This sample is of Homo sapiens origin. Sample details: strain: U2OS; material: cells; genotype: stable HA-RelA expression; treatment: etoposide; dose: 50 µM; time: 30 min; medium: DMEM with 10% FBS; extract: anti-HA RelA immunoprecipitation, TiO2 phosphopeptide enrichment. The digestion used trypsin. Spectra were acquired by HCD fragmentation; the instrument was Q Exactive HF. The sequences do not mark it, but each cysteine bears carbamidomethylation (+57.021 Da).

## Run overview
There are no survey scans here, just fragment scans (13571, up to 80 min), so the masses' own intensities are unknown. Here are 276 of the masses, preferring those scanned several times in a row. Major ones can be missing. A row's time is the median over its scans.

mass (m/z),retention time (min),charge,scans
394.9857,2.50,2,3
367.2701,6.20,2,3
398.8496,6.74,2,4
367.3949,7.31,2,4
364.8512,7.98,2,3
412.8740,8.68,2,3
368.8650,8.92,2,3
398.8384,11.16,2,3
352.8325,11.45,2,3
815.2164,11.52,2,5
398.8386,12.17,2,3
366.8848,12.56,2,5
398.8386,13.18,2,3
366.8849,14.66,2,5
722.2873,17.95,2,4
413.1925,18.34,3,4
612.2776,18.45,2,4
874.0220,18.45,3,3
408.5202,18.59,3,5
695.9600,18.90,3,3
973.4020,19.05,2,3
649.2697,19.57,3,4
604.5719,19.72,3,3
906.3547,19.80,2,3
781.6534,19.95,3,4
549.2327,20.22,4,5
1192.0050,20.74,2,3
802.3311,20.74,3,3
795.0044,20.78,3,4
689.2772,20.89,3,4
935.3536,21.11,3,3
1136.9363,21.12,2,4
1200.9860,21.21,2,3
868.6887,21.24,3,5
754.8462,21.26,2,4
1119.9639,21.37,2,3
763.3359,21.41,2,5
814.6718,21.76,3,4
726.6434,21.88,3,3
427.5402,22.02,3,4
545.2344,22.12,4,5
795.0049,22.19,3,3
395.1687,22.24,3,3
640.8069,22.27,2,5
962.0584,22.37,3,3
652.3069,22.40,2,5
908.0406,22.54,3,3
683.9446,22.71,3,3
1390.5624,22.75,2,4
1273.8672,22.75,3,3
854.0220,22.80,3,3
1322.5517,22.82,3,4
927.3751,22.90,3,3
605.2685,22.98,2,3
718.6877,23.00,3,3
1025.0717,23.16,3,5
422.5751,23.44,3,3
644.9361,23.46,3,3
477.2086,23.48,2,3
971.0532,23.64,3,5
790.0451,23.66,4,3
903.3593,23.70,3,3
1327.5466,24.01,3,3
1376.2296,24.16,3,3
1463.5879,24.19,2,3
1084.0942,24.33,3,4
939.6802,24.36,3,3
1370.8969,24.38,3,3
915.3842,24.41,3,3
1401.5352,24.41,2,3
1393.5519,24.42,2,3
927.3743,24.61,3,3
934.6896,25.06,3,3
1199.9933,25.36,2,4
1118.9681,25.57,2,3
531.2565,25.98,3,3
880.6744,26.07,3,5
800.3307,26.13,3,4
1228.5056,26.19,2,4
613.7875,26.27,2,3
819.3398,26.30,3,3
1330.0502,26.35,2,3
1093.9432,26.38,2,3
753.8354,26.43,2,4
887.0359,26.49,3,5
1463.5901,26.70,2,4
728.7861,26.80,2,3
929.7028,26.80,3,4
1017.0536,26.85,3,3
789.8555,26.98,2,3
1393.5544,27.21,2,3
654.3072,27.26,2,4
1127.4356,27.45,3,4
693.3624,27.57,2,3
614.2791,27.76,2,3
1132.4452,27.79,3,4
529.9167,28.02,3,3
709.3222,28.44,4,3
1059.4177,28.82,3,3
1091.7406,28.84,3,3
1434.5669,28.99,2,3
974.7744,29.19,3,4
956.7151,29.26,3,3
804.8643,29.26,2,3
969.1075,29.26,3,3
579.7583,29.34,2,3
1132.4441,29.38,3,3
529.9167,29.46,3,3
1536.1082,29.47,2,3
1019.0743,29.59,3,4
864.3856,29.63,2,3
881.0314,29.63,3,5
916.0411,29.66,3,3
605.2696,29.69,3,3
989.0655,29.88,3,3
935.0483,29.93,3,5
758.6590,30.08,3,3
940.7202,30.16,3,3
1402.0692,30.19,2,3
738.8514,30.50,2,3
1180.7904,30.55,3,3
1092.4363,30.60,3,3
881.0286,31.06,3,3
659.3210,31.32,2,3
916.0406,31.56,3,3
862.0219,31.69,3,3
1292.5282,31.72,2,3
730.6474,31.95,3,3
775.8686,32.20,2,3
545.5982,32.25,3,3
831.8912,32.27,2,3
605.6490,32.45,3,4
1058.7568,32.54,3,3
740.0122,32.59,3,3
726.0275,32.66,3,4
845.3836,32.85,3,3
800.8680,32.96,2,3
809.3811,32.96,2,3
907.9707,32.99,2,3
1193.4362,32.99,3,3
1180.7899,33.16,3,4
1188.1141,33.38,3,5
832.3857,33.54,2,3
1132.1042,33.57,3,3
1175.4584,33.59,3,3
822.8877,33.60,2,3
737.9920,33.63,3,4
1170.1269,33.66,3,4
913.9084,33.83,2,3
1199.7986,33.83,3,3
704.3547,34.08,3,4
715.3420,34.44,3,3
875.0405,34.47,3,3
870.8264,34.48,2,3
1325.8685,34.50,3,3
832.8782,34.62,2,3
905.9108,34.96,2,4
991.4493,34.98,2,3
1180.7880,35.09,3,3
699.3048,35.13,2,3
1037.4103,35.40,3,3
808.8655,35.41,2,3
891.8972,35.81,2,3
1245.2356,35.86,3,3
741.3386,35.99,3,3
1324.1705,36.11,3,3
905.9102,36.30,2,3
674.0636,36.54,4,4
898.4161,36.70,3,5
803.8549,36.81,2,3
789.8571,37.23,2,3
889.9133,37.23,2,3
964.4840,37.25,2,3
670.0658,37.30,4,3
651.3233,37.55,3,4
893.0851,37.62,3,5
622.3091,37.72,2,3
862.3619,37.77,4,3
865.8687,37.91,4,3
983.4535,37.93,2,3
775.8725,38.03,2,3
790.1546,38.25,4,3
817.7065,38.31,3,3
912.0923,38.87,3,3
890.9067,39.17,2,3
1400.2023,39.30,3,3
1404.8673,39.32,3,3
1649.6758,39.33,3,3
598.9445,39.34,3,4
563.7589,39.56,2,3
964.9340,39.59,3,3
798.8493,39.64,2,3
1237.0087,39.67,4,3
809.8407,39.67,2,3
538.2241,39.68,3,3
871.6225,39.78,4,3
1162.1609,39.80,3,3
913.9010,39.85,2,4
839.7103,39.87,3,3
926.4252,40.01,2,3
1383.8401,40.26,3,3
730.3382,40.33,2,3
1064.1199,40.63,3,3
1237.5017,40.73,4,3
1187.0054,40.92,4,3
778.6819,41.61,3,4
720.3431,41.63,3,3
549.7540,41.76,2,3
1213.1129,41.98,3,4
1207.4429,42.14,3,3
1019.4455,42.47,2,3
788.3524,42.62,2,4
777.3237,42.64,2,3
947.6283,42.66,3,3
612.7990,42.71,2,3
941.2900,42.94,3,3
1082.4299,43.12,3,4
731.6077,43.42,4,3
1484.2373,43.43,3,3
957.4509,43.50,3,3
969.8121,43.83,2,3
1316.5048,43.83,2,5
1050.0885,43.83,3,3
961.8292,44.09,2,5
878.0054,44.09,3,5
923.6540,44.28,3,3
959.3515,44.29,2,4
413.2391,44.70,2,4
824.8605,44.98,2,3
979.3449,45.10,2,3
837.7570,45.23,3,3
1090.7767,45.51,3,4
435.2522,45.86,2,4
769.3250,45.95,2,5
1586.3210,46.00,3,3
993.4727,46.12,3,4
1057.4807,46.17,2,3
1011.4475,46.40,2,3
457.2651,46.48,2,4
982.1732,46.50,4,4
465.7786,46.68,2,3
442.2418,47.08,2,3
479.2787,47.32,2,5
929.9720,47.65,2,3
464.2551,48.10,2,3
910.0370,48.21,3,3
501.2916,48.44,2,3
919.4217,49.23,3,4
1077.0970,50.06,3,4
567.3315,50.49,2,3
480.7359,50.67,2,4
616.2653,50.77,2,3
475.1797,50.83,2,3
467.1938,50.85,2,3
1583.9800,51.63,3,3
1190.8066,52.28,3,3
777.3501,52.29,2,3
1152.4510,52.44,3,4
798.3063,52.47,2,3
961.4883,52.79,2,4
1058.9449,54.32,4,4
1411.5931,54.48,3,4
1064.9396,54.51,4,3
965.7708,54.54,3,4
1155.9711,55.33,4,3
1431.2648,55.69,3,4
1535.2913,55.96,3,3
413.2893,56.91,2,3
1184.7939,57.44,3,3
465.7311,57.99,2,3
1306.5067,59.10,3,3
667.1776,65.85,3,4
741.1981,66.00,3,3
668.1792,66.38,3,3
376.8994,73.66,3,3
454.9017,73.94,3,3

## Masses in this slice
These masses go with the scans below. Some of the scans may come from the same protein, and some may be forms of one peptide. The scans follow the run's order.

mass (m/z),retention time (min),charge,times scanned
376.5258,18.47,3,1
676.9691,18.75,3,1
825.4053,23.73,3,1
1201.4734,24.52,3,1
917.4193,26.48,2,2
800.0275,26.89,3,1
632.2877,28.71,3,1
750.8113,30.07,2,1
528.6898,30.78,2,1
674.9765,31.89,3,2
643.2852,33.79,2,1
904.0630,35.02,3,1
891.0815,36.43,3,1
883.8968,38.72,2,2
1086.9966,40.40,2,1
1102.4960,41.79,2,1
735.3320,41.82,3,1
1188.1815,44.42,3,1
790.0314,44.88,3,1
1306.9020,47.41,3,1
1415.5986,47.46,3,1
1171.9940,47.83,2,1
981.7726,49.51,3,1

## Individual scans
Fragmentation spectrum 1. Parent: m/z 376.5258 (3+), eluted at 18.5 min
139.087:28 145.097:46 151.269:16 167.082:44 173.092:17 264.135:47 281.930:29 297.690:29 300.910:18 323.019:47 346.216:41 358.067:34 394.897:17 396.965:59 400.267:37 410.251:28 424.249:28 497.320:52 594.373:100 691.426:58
ID: TAS[Phospho]PPPPPKR - 95%
From: Serine/arginine repetitive matrix protein 1 (SRRM1, Q8IYB3)
Peak assignments: 400.267 is y3, 497.320 is y4, 594.373 is y5, 297.690 is y5^2, 691.426 is y6, 346.216 is y6^2, 173.092 is b2, 145.097 is a2

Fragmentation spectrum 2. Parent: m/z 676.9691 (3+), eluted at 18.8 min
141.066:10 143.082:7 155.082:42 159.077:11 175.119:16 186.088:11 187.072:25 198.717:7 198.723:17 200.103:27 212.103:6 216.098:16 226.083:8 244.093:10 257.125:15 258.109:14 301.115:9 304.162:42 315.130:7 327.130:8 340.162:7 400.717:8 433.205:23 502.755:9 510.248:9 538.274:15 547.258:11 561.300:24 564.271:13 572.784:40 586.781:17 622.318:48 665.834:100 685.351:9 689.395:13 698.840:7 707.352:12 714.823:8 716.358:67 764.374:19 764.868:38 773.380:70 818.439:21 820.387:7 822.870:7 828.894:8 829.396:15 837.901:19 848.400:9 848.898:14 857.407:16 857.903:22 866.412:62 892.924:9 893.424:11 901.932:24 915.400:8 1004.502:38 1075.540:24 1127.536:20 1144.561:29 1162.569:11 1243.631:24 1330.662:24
ID: GAAGENTSVS[Phospho]AGEEKKEER - 99%
From: Testis-specific Y-encoded-like protein 5 (TSPYL5, Q86VY4)
Peak assignments: 175.119 is y1, 304.162 is y2, 433.205 is y3, 561.300 is y4, 689.395 is y5, 818.439 is y6, 1004.502 is y8, 502.755 is y8^2, 1075.540 is y9, 538.274 is y9^2, 714.823 is y12^2, 915.400 is y16^2, 200.103 is b3, 257.125 is b4, 400.717 is y6-H2O^2, 1144.561 is y10-H3PO4, 572.784 is y10-H3PO4^2, 1243.631 is y11-H3PO4, 622.318 is y11-H3PO4^2, 1330.662 is y12-H3PO4, 665.834 is y12-H3PO4^2, 716.358 is y13-H3PO4^2, 773.380 is y14-H3PO4^2, 837.901 is y15-H3PO4^2, 866.412 is y16-H3PO4^2, 901.932 is y17-H3PO4^2, 143.082 is int(AA), 159.077 is int(GE-CO), 187.072 is int(GE), 216.098 is int(NT), 226.083 is int(EN-H2O), 244.093 is int(EN), 258.109 is int(AGE), 301.115 is int(GEN)

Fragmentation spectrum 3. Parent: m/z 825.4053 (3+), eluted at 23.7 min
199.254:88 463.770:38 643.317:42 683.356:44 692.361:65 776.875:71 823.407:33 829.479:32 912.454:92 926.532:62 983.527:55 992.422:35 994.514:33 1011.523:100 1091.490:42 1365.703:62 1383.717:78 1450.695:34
ID: RSSQPSPTAVPASDS[Phospho]PPTKQEVK - 45%; or RSSQPSPTAVPAS[Phospho]DSPPTKQEVK - 10%
From: MAP7 domain-containing protein 1 (MAP7D1, Q3KQU3), if the peptide is right
Peak assignments, taking the likeliest candidate: 829.479 is y7, 926.532 is y8, 463.770 is y8^2, 643.317 is b6, 912.454 is b9, 1011.523 is b10, 1365.703 is y13-H3PO4, 683.356 is y13-H3PO4^2, 823.407 is b8-H2O, 1450.695 is b15-H3PO4, 983.527 is a10

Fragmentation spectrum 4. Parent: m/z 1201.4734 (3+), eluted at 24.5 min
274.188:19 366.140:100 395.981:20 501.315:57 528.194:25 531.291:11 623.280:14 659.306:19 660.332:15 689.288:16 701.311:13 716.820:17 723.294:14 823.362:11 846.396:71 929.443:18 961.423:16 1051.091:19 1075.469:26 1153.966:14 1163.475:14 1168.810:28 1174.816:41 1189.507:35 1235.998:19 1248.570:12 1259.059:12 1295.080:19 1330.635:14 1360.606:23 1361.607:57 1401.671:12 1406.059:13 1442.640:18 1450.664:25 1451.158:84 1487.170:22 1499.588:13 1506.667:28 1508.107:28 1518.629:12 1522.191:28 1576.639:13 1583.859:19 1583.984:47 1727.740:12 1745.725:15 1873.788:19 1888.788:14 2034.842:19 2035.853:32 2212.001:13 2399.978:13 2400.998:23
ID: ELEHNAEET[Phospho]YGENDENTDDKNNDGEEQEVR - 70%; or ELEHNAEETY[Phospho]GENDENTDDKNNDGEEQEVR - 10%; or ELEHNAEETYGENDENT[Phospho]DDKNNDGEEQEVR - 10%
From: Golgi integral membrane protein 4 (GOLIM4, O00461)
Peak assignments, taking the likeliest candidate: 274.188 is y2, 531.291 is y4, 660.332 is y5, 846.396 is y7, 961.423 is y8, 1075.469 is y9, 1189.507 is y10, 659.306 is y11^2, 716.820 is y12^2, 1153.966 is y20^2, 623.280 is b5, 823.362 is b7, 1745.725 is y15-NH3, 1873.788 is y16-H2O, 1406.059 is y24-H3PO4^2, 1168.810 is parent-H3PO4^3

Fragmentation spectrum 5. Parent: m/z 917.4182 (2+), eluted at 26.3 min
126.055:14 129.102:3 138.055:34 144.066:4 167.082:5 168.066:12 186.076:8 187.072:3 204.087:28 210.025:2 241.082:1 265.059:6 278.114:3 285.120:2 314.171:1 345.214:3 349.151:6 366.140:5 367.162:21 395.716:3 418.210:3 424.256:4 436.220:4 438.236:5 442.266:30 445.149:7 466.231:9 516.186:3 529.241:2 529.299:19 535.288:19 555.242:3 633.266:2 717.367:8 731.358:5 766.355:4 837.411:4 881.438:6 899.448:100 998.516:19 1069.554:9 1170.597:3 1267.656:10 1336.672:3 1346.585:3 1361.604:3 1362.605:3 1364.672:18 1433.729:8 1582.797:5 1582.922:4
ID: SSQPS[Phospho]PTAVPASDSPPTK - 99%
From: MAP7 domain-containing protein 1 (MAP7D1, Q3KQU3)
Peak assignments: 345.214 is y3, 442.266 is y4, 529.299 is y5, 731.358 is y7, 899.448 is y9, 998.516 is y10, 1069.554 is y11, 1170.597 is y12, 1267.656 is y13, 766.355 is y15^2, 129.102 is y1-H2O, 424.256 is y4-H2O, 881.438 is y9-H2O, 1336.672 is y14-H3PO4, 1433.729 is y15-H3PO4, 717.367 is y15-H3PO4^2, 285.120 is b3-H2O, 837.411 is b9-H3PO4, 265.059 is int(PS[Phospho]), 555.242 is int(PASDSP), 633.266 is int(PS[Phospho]PTAV)

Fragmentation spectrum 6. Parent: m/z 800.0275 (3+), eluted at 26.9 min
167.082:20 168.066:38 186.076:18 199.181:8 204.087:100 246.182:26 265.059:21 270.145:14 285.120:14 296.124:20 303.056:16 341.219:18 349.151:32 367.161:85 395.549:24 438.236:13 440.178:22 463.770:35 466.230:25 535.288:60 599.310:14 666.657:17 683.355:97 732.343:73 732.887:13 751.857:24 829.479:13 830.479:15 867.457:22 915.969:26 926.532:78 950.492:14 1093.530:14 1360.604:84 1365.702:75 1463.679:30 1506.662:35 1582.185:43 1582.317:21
ID: SSQPS[Phospho]PTAVPASDS[Phospho]PPTKQEVK - 55%; or SS[Phospho]QPSPTAVPASDS[Phospho]PPTKQEVK - 15%; or S[Phospho]SQPSPTAVPASDS[Phospho]PPTKQEVK - 10%; or SSQPS[Phospho]PTAVPAS[Phospho]DSPPTKQEVK - 5%
From: MAP7 domain-containing protein 1 (MAP7D1, Q3KQU3)
Peak assignments, taking the likeliest candidate: 246.182 is y2, 829.479 is y7, 926.532 is y8, 463.770 is y8^2, 1093.530 is y9, 1463.679 is y13, 732.343 is y13^2, 599.310 is y11-H3PO4^2, 1365.702 is y13-H3PO4, 683.355 is y13-H3PO4^2, 732.887 is y14-H3PO4^2, 867.457 is y17-H3PO4^2, 285.120 is b3-H2O, 270.145 is int(PTA)

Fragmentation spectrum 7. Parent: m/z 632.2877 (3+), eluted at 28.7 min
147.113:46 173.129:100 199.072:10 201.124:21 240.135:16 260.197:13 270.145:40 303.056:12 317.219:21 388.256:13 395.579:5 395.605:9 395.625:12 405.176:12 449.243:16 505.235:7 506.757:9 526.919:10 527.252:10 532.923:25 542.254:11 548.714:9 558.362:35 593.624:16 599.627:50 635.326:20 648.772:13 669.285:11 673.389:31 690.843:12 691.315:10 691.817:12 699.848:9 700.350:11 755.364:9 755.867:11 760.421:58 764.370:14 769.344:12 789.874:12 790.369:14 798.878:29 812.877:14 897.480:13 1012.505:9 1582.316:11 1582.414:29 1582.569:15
ID: SLS[Phospho]EEKEDHSDGLAGLK - 99%
From: Microtubule-associated serine/threonine-protein kinase 2 (MAST2, Q6P0Q8)
Peak assignments: 147.113 is y1, 260.197 is y2, 317.219 is y3, 388.256 is y4, 558.362 is y6, 673.389 is y7, 760.421 is y8, 897.480 is y9, 449.243 is y9^2, 1012.505 is y10, 506.757 is y10^2, 635.326 is y12^2, 699.848 is y13^2, 764.370 is y14^2, 201.124 is b2, 690.843 is y13-H2O^2, 755.364 is y14-H2O^2, 798.878 is y15-H3PO4^2, 270.145 is b3-H3PO4, 648.772 is b12-H3PO4^2, 769.344 is b15-H3PO4^2, 173.129 is a2, 599.627 is parent-H3PO4^3, 700.350 is y13^2 13C, 755.867 is y14-H2O^2 13C

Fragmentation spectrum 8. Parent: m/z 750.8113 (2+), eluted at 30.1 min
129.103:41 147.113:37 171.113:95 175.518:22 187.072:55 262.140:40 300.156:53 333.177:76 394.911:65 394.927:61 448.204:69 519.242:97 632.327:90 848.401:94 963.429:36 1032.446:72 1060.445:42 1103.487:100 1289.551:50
ID: LGEAS[Phospho]DSELADADK - 99%
From: Centrosomal protein of 170 kDa (CEP170, Q5SW79)
Peak assignments: 147.113 is y1, 262.140 is y2, 333.177 is y3, 448.204 is y4, 519.242 is y5, 632.327 is y6, 848.401 is y8, 963.429 is y9, 171.113 is b2, 300.156 is b3, 129.103 is y1-H2O, 1032.446 is y10-H3PO4, 1103.487 is y11-H3PO4, 1289.551 is y13-H3PO4, 187.072 is int(GE)

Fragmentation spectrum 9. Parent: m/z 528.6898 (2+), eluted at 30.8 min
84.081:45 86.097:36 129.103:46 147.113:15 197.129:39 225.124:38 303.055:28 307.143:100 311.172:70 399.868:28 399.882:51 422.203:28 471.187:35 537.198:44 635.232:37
ID: [Gln->pyro-Glu]-QLS[Phospho]QDDCK - 99%
From: Microtubule-associated serine/threonine-protein kinase 2 (MAST2, Q6P0Q8)
Peak assignments: 147.113 is y1, 307.143 is y2, 537.198 is y4, 225.124 is b2, 129.103 is y1-H2O, 422.203 is b4-H3PO4, 197.129 is a2, 84.081 is Imm-K-NH3, 86.097 is Imm-L/I

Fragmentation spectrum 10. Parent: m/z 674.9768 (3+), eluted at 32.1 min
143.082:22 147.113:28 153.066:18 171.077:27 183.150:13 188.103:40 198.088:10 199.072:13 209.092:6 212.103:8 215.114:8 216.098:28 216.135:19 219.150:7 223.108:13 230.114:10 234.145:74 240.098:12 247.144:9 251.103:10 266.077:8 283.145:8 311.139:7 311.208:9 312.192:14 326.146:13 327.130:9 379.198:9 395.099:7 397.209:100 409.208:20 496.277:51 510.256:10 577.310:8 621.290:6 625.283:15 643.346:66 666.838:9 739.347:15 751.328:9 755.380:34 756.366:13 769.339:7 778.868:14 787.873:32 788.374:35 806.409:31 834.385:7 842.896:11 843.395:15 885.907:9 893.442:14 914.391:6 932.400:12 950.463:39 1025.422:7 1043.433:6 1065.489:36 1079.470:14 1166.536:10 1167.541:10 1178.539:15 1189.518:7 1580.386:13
ID: no reliable match

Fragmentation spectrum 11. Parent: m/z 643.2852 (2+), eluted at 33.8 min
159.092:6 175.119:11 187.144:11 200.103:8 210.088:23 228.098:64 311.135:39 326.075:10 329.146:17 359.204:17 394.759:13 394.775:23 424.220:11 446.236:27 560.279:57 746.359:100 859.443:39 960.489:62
ID: S[Phospho]SATLWNSPSR - 50%; or SS[Phospho]ATLWNSPSR - 45%
From: MAP7 domain-containing protein 1 (MAP7D1, Q3KQU3)
Peak assignments, taking the likeliest candidate: 175.119 is y1, 359.204 is y3, 446.236 is y4, 560.279 is y5, 746.359 is y6, 859.443 is y7, 960.489 is y8, 326.075 is b3, 228.098 is b3-H3PO4, 329.146 is b4-H3PO4, 159.092 is Imm-W

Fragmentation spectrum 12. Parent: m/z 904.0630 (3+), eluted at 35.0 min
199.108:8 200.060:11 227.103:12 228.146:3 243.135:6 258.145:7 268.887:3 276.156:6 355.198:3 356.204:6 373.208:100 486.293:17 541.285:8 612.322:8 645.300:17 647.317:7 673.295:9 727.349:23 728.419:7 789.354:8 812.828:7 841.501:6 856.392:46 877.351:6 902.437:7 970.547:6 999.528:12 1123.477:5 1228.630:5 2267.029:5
ID: RAQGQADESS[Phospho]ENEEEEIELIPEK - 60%; or RAQGQADES[Phospho]SENEEEEIELIPEK - 40%
From: Jerky protein homolog-like (JRKL, Q9Y4A0)
Peak assignments, taking the likeliest candidate: 276.156 is y2, 373.208 is y3, 486.293 is y4, 728.419 is y6, 841.501 is y7, 970.547 is y8, 1228.630 is y10, 228.146 is b2, 356.204 is b3, 541.285 is b5, 612.322 is b6, 727.349 is b7, 856.392 is b8, 258.145 is y2-H2O, 355.198 is y3-H2O, 199.108 is int(PE-CO), 227.103 is int(PE), 243.135 is int(EI)

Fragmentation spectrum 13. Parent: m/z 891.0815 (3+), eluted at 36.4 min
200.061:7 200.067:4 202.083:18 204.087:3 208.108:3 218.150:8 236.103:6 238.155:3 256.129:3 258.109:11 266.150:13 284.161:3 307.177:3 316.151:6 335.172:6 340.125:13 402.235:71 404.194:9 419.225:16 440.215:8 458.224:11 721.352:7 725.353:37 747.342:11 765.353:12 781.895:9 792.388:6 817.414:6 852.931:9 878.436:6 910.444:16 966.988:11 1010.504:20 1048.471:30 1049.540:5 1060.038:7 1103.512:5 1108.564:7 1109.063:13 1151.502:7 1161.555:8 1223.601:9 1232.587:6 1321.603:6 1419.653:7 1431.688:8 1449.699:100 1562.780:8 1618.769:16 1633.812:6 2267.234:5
ID: NSSS[Phospho]PVSLDAALPESSNVYRDPSAK - 75%; or NSS[Phospho]SPVSLDAALPESSNVYRDPSAK - 20%
From: Ubiquitin carboxyl-terminal hydrolase 54 (USP54, Q70EL1)
Peak assignments, taking the likeliest candidate: 218.150 is y2, 402.235 is y4, 1049.540 is y9, 1223.601 is y11, 1449.699 is y13, 725.353 is y13^2, 1562.780 is y14, 781.895 is y14^2, 1633.812 is y15, 817.414 is y15^2, 852.931 is y16^2, 910.444 is y17^2, 966.988 is y18^2, 1010.504 is y19^2, 1060.038 is y20^2, 1108.564 is y21^2, 202.083 is b2, 1431.688 is y13-H2O, 256.129 is int(PSA), 258.109 is int(DAA), 266.150 is int(PVS-H2O), 284.161 is int(PVS), 316.151 is int(SLD), 1109.063 is y21^2 13C

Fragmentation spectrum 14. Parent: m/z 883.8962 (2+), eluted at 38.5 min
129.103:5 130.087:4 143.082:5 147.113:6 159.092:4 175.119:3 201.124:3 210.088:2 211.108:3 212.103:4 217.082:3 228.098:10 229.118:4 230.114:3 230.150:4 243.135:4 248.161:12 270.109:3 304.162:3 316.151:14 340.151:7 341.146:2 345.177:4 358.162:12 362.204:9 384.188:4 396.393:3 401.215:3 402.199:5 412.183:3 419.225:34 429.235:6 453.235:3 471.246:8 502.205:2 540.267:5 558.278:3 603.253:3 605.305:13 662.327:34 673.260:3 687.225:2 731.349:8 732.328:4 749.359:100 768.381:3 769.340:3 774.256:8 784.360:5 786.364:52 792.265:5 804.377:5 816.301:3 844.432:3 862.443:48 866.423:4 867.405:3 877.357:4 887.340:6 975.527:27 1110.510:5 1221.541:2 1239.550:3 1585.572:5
ID: no confident match

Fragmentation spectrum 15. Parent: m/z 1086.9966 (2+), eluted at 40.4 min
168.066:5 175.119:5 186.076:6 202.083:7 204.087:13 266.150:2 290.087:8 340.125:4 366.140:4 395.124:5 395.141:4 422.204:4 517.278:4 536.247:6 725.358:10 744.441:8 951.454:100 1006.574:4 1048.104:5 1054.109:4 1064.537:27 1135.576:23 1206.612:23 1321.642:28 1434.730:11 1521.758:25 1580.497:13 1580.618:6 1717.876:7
ID: NSSS[Phospho]PVSLDAALPESSNVYR - 70%; or NSS[Phospho]SPVSLDAALPESSNVYR - 25%
From: Ubiquitin carboxyl-terminal hydrolase 54 (USP54, Q70EL1)
Peak assignments, taking the likeliest candidate: 175.119 is y1, 725.358 is y6, 951.454 is y8, 1064.537 is y9, 1135.576 is y10, 1206.612 is y11, 1321.642 is y12, 1434.730 is y13, 1521.758 is y14, 1717.876 is y16, 202.083 is b2

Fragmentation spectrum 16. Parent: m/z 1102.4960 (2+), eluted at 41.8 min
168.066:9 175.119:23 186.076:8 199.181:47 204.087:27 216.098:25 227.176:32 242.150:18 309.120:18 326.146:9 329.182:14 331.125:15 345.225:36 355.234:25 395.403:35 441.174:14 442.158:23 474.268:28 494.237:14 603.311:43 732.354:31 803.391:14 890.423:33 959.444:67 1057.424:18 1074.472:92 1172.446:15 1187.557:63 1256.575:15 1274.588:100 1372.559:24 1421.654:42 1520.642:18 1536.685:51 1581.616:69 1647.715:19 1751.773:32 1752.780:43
ID: ILQSQDFSLDS[Phospho]SAEEEGLR - 90%; or ILQSQDFSLDSS[Phospho]AEEEGLR - 10%
From: EEIG family member 2 (EEIG2, Q5T8I3)
Peak assignments, taking the likeliest candidate: 175.119 is y1, 345.225 is y3, 474.268 is y4, 603.311 is y5, 732.354 is y6, 803.391 is y7, 890.423 is y8, 1057.424 is y9, 1172.446 is y10, 1372.559 is y12, 227.176 is b2, 355.234 is b3, 959.444 is y9-H3PO4, 1074.472 is y10-H3PO4, 1187.557 is y11-H3PO4, 1274.588 is y12-H3PO4, 1421.654 is y13-H3PO4, 1536.685 is y14-H3PO4, 1751.773 is y16-H3PO4, 199.181 is a2, 216.098 is int(QS), 242.150 is int(LQ), 329.182 is int(LQS), 331.125 is int(SQD), 1752.780 is y16-H3PO4 13C

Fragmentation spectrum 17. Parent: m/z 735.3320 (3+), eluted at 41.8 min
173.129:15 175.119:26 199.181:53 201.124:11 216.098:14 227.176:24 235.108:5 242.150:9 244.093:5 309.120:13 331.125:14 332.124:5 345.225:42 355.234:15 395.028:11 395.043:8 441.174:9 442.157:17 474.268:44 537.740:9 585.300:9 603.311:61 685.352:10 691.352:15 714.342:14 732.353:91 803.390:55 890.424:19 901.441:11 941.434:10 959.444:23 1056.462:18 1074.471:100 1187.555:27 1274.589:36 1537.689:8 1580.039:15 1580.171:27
The same neutral mass as scan 16, at another charge and at about the same time. The peaks in common include scan 16's b3, y1, y3, y4, y5, y6, y7 and y8.
ID: ILQSQDFSLDS[Phospho]SAEEEGLR - 98%
From: EEIG family member 2 (EEIG2, Q5T8I3)
Peak assignments: 175.119 is y1, 345.225 is y3, 474.268 is y4, 603.311 is y5, 732.353 is y6, 803.390 is y7, 890.424 is y8, 227.176 is b2, 355.234 is b3, 685.352 is b6, 585.300 is y5-H2O, 714.342 is y6-H2O, 959.444 is y9-H3PO4, 1074.471 is y10-H3PO4, 537.740 is y10-H3PO4^2, 1187.555 is y11-H3PO4, 1274.589 is y12-H3PO4, 901.441 is b8-H2O, 199.181 is a2, 173.129 is int(SL-CO), 201.124 is int(SL), 216.098 is int(QS), 235.108 is int(FS), 242.150 is int(LQ), 244.093 is int(QD), 331.125 is int(SQD)

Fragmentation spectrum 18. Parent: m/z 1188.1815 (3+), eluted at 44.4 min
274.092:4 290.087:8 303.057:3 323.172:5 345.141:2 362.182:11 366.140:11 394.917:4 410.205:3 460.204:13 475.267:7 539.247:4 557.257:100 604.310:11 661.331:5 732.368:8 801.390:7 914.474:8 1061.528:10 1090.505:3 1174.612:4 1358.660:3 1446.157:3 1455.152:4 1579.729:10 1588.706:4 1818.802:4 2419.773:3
ID: [Gln->pyro-Glu]-QLHLEGASLELS[Phospho]DDDTESKTSDVNETQPPQSE - 75%
From: Myosin-10 (MYH10, P35580), if the peptide is right
Peak assignments: 460.204 is y4, 557.257 is y5, 362.182 is b3, 475.267 is b4, 604.310 is b5, 661.331 is b6, 732.368 is b7, 410.205 is b8^2, 1061.528 is b10, 1174.612 is b11, 345.141 is y3-H2O, 539.247 is y5-H2O, 801.390 is b8-H2O, 914.474 is b9-H2O, 1358.660 is b13-H3PO4, 1588.706 is b15-H3PO4, 1818.802 is b17-H3PO4, 323.172 is int(QPP)

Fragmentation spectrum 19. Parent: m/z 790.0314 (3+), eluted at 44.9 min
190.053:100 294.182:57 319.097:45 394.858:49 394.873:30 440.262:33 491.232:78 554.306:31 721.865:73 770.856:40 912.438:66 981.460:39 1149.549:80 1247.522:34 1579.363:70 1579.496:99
ID: [Acetyl]-M[Oxidation]ETPTPLPPVPAS[Phospho]PTCNPAPR - 90%
From: Zinc finger and BTB domain-containing protein 9 (ZBTB9, Q96C00)
Peak assignments: 440.262 is y4, 554.306 is y5, 912.438 is y8, 1247.522 is y11, 770.856 is y14^2, 190.053 is b1, 319.097 is b2, 981.460 is y9-H3PO4, 491.232 is y9-H3PO4^2, 1149.549 is y11-H3PO4, 721.865 is y14-H3PO4^2, 294.182 is int(PPV)

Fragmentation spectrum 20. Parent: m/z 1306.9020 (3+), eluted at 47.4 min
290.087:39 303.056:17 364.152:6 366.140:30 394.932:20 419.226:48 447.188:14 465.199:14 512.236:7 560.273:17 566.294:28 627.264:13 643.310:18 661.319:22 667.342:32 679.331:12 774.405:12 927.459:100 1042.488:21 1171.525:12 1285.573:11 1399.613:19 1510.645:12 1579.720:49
ID: TDFTLTIDPVEADDAATYYCQQNNEDPYTFGGGTK at M+1 - 60%; or TDFTLTIDPVEADDAATYYCQ[Deamidated]QNNEDPYTFGGGTK - 15%; or TDFTLTIDPVEADDAATYYCQQ[Deamidated]NNEDPYTFGGGTK - 10%
Peak assignments, taking the likeliest candidate: 419.226 is y5, 566.294 is y6, 667.342 is y7, 927.459 is y9, 1042.488 is y10, 1171.525 is y11, 1285.573 is y12, 1399.613 is y13, 364.152 is b3, 465.199 is b4, 679.331 is b6, 1510.645 is y14-NH3, 447.188 is b4-H2O, 560.273 is b5-H2O, 661.319 is b6-H2O, 774.405 is b7-H2O, 512.236 is int(PVEAD), 627.264 is int(PVEADD)

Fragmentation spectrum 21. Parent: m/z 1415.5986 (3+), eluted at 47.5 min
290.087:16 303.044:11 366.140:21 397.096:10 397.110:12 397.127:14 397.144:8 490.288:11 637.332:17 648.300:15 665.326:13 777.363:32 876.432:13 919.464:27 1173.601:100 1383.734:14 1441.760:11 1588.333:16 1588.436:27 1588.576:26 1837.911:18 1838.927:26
ID: TECESGTTS[Phospho]WESDDEEQGPTVPADNGPIPSLVGDDTLEK at M+2 - 10%; or TECESGTTSWES[Phospho]DDEEQGPTVPADNGPIPSLVGDDTLEK at M+2 - 10%; or TECES[Phospho]GTTSWESDDEEQGPTVPADNGPIPSLVGDDTLEK at M+2 - 10%; or TECESGTT[Phospho]SWESDDEEQGPTVPADNGPIPSLVGDDTLEK at M+2 - 5%
From: Polycomb group protein ASXL1 (ASXL1, Q8IXJ9), if the peptide is right
Peak assignments, taking the likeliest candidate: 490.288 is y4, 777.363 is y7, 876.432 is y8, 1173.601 is y11, 1383.734 is y13, 1837.911 is y18, 919.464 is y18^2, 1838.927 is y18 13C

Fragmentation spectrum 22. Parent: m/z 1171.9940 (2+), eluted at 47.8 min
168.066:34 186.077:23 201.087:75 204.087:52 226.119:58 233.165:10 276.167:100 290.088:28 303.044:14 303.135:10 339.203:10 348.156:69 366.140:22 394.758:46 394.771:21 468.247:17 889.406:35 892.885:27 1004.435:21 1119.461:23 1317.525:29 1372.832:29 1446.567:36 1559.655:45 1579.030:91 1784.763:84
ID: AEFIPQLES[Phospho]EDDTSYFDTR - 99%
From: Microtubule-associated serine/threonine-protein kinase 2 (MAST2, Q6P0Q8) (or a close relative)
Peak assignments: 276.167 is y2, 889.406 is y7, 1004.435 is y8, 1119.461 is y9, 201.087 is b2, 348.156 is b3, 1317.525 is y11-H3PO4, 1446.567 is y12-H3PO4, 1559.655 is y13-H3PO4, 1784.763 is y15-H3PO4, 892.885 is y15-H3PO4^2, 226.119 is int(PQ), 339.203 is int(IPQ), 468.247 is int(PQLE)

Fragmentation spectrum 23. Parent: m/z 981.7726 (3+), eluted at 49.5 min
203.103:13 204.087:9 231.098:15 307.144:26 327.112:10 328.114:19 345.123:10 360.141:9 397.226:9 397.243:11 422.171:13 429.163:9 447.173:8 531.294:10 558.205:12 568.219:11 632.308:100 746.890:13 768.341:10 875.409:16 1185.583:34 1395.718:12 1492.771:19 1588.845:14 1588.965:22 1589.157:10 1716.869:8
ID: TEESEPLPSCPGS[Phospho]PPLPDDLLPLDCK - 50%; or TEESEPLPS[Phospho]CPGSPPLPDDLLPLDCK - 35%; or TEES[Phospho]EPLPSCPGSPPLPDDLLPLDCK - 5%
From: STAGA complex 65 subunit gamma (SUPT7L, O94864)
Peak assignments, taking the likeliest candidate: 307.144 is y2, 422.171 is y3, 632.308 is y5, 1185.583 is y10, 1395.718 is y12, 1492.771 is y13, 746.890 is y13^2, 231.098 is b2, 360.141 is b3, 447.173 is b4, 429.163 is b4-H2O, 558.205 is b5-H2O, 768.341 is b7-H2O, 203.103 is a2, 327.112 is int(PSC-H2O), 328.114 is int(PDD), 345.123 is int(PSC)

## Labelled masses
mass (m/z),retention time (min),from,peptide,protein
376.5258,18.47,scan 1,TAS[Phospho]PPPPPKR,SRRM1
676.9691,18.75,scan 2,GAAGENTSVS[Phospho]AGEEKKEER,TSPYL5
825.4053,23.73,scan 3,RSSQPSPTAVPASDS[Phospho]PPTKQEVK (only a guess),"MAP7D1, if the peptide is right"
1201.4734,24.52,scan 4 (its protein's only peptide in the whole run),ELEHNAEET[Phospho]YGENDENTDDKNNDGEEQEVR (site uncertain),GOLIM4 (rests on one peptide)
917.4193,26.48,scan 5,SSQPS[Phospho]PTAVPASDSPPTK,MAP7D1
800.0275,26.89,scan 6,SSQPS[Phospho]PTAVPASDS[Phospho]PPTKQEVK (site uncertain),MAP7D1
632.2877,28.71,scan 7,SLS[Phospho]EEKEDHSDGLAGLK,MAST2
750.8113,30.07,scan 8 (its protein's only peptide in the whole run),LGEAS[Phospho]DSELADADK,CEP170 (rests on one peptide)
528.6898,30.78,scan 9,[Gln->pyro-Glu]-QLS[Phospho]QDDCK,MAST2
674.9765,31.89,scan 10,no label,-
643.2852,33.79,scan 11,S[Phospho]SATLWNSPSR (site uncertain),MAP7D1
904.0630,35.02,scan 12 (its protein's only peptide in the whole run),RAQGQADESS[Phospho]ENEEEEIELIPEK (site uncertain),JRKL (rests on one peptide)
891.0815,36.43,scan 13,NSSS[Phospho]PVSLDAALPESSNVYRDPSAK (site uncertain),USP54
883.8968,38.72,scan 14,no label,-
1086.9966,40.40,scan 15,NSSS[Phospho]PVSLDAALPESSNVYR (site uncertain),USP54
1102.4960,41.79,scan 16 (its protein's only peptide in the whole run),ILQSQDFSLDS[Phospho]SAEEEGLR (site uncertain),EEIG2 (rests on one peptide)
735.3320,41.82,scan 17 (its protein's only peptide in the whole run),ILQSQDFSLDS[Phospho]SAEEEGLR,EEIG2 (rests on one peptide)
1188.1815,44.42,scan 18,[Gln->pyro-Glu]-QLHLEGASLELS[Phospho]DDDTESKTSDVNETQPPQSE (uncertain),"MYH10, if the peptide is right"
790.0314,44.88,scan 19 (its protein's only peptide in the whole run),[Acetyl]-M[Oxidation]ETPTPLPPVPAS[Phospho]PTCNPAPR,ZBTB9 (rests on one peptide)
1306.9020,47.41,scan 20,TDFTLTIDPVEADDAATYYCQQNNEDPYTFGGGTK at M+1 (uncertain),-
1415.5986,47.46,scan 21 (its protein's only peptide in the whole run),TECESGTTS[Phospho]WESDDEEQGPTVPADNGPIPSLVGDDTLEK at M+2 (only a guess),"ASXL1, if the peptide is right (rests on one peptide)"
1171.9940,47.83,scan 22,AEFIPQLES[Phospho]EDDTSYFDTR,MAST2 (or a close relative)
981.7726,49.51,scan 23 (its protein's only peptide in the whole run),TEESEPLPSCPGS[Phospho]PPLPDDLLPLDCK (site uncertain),SUPT7L (rests on one peptide)

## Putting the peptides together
- Scans 5, 6 and 11: 3 peptides of MAP7 domain-containing protein 1 (MAP7D1, Q3KQU3). These scans cover residues 112-133 and 273-283 of its 841 residues. Scan 3 may belong here too.
- Scans 7, 9 and 22: 3 peptides of Microtubule-associated serine/threonine-protein kinase 2 (MAST2, Q6P0Q8). These scans cover residues 90-97, 798-816 and 874-890 of its 1798 residues. 1 of the peptides could also come from a close relative.
- Scans 13 and 15: 2 peptides of Ubiquitin carboxyl-terminal hydrolase 54 (USP54, Q70EL1). These scans cover residues 668-692 of its 1684 residues.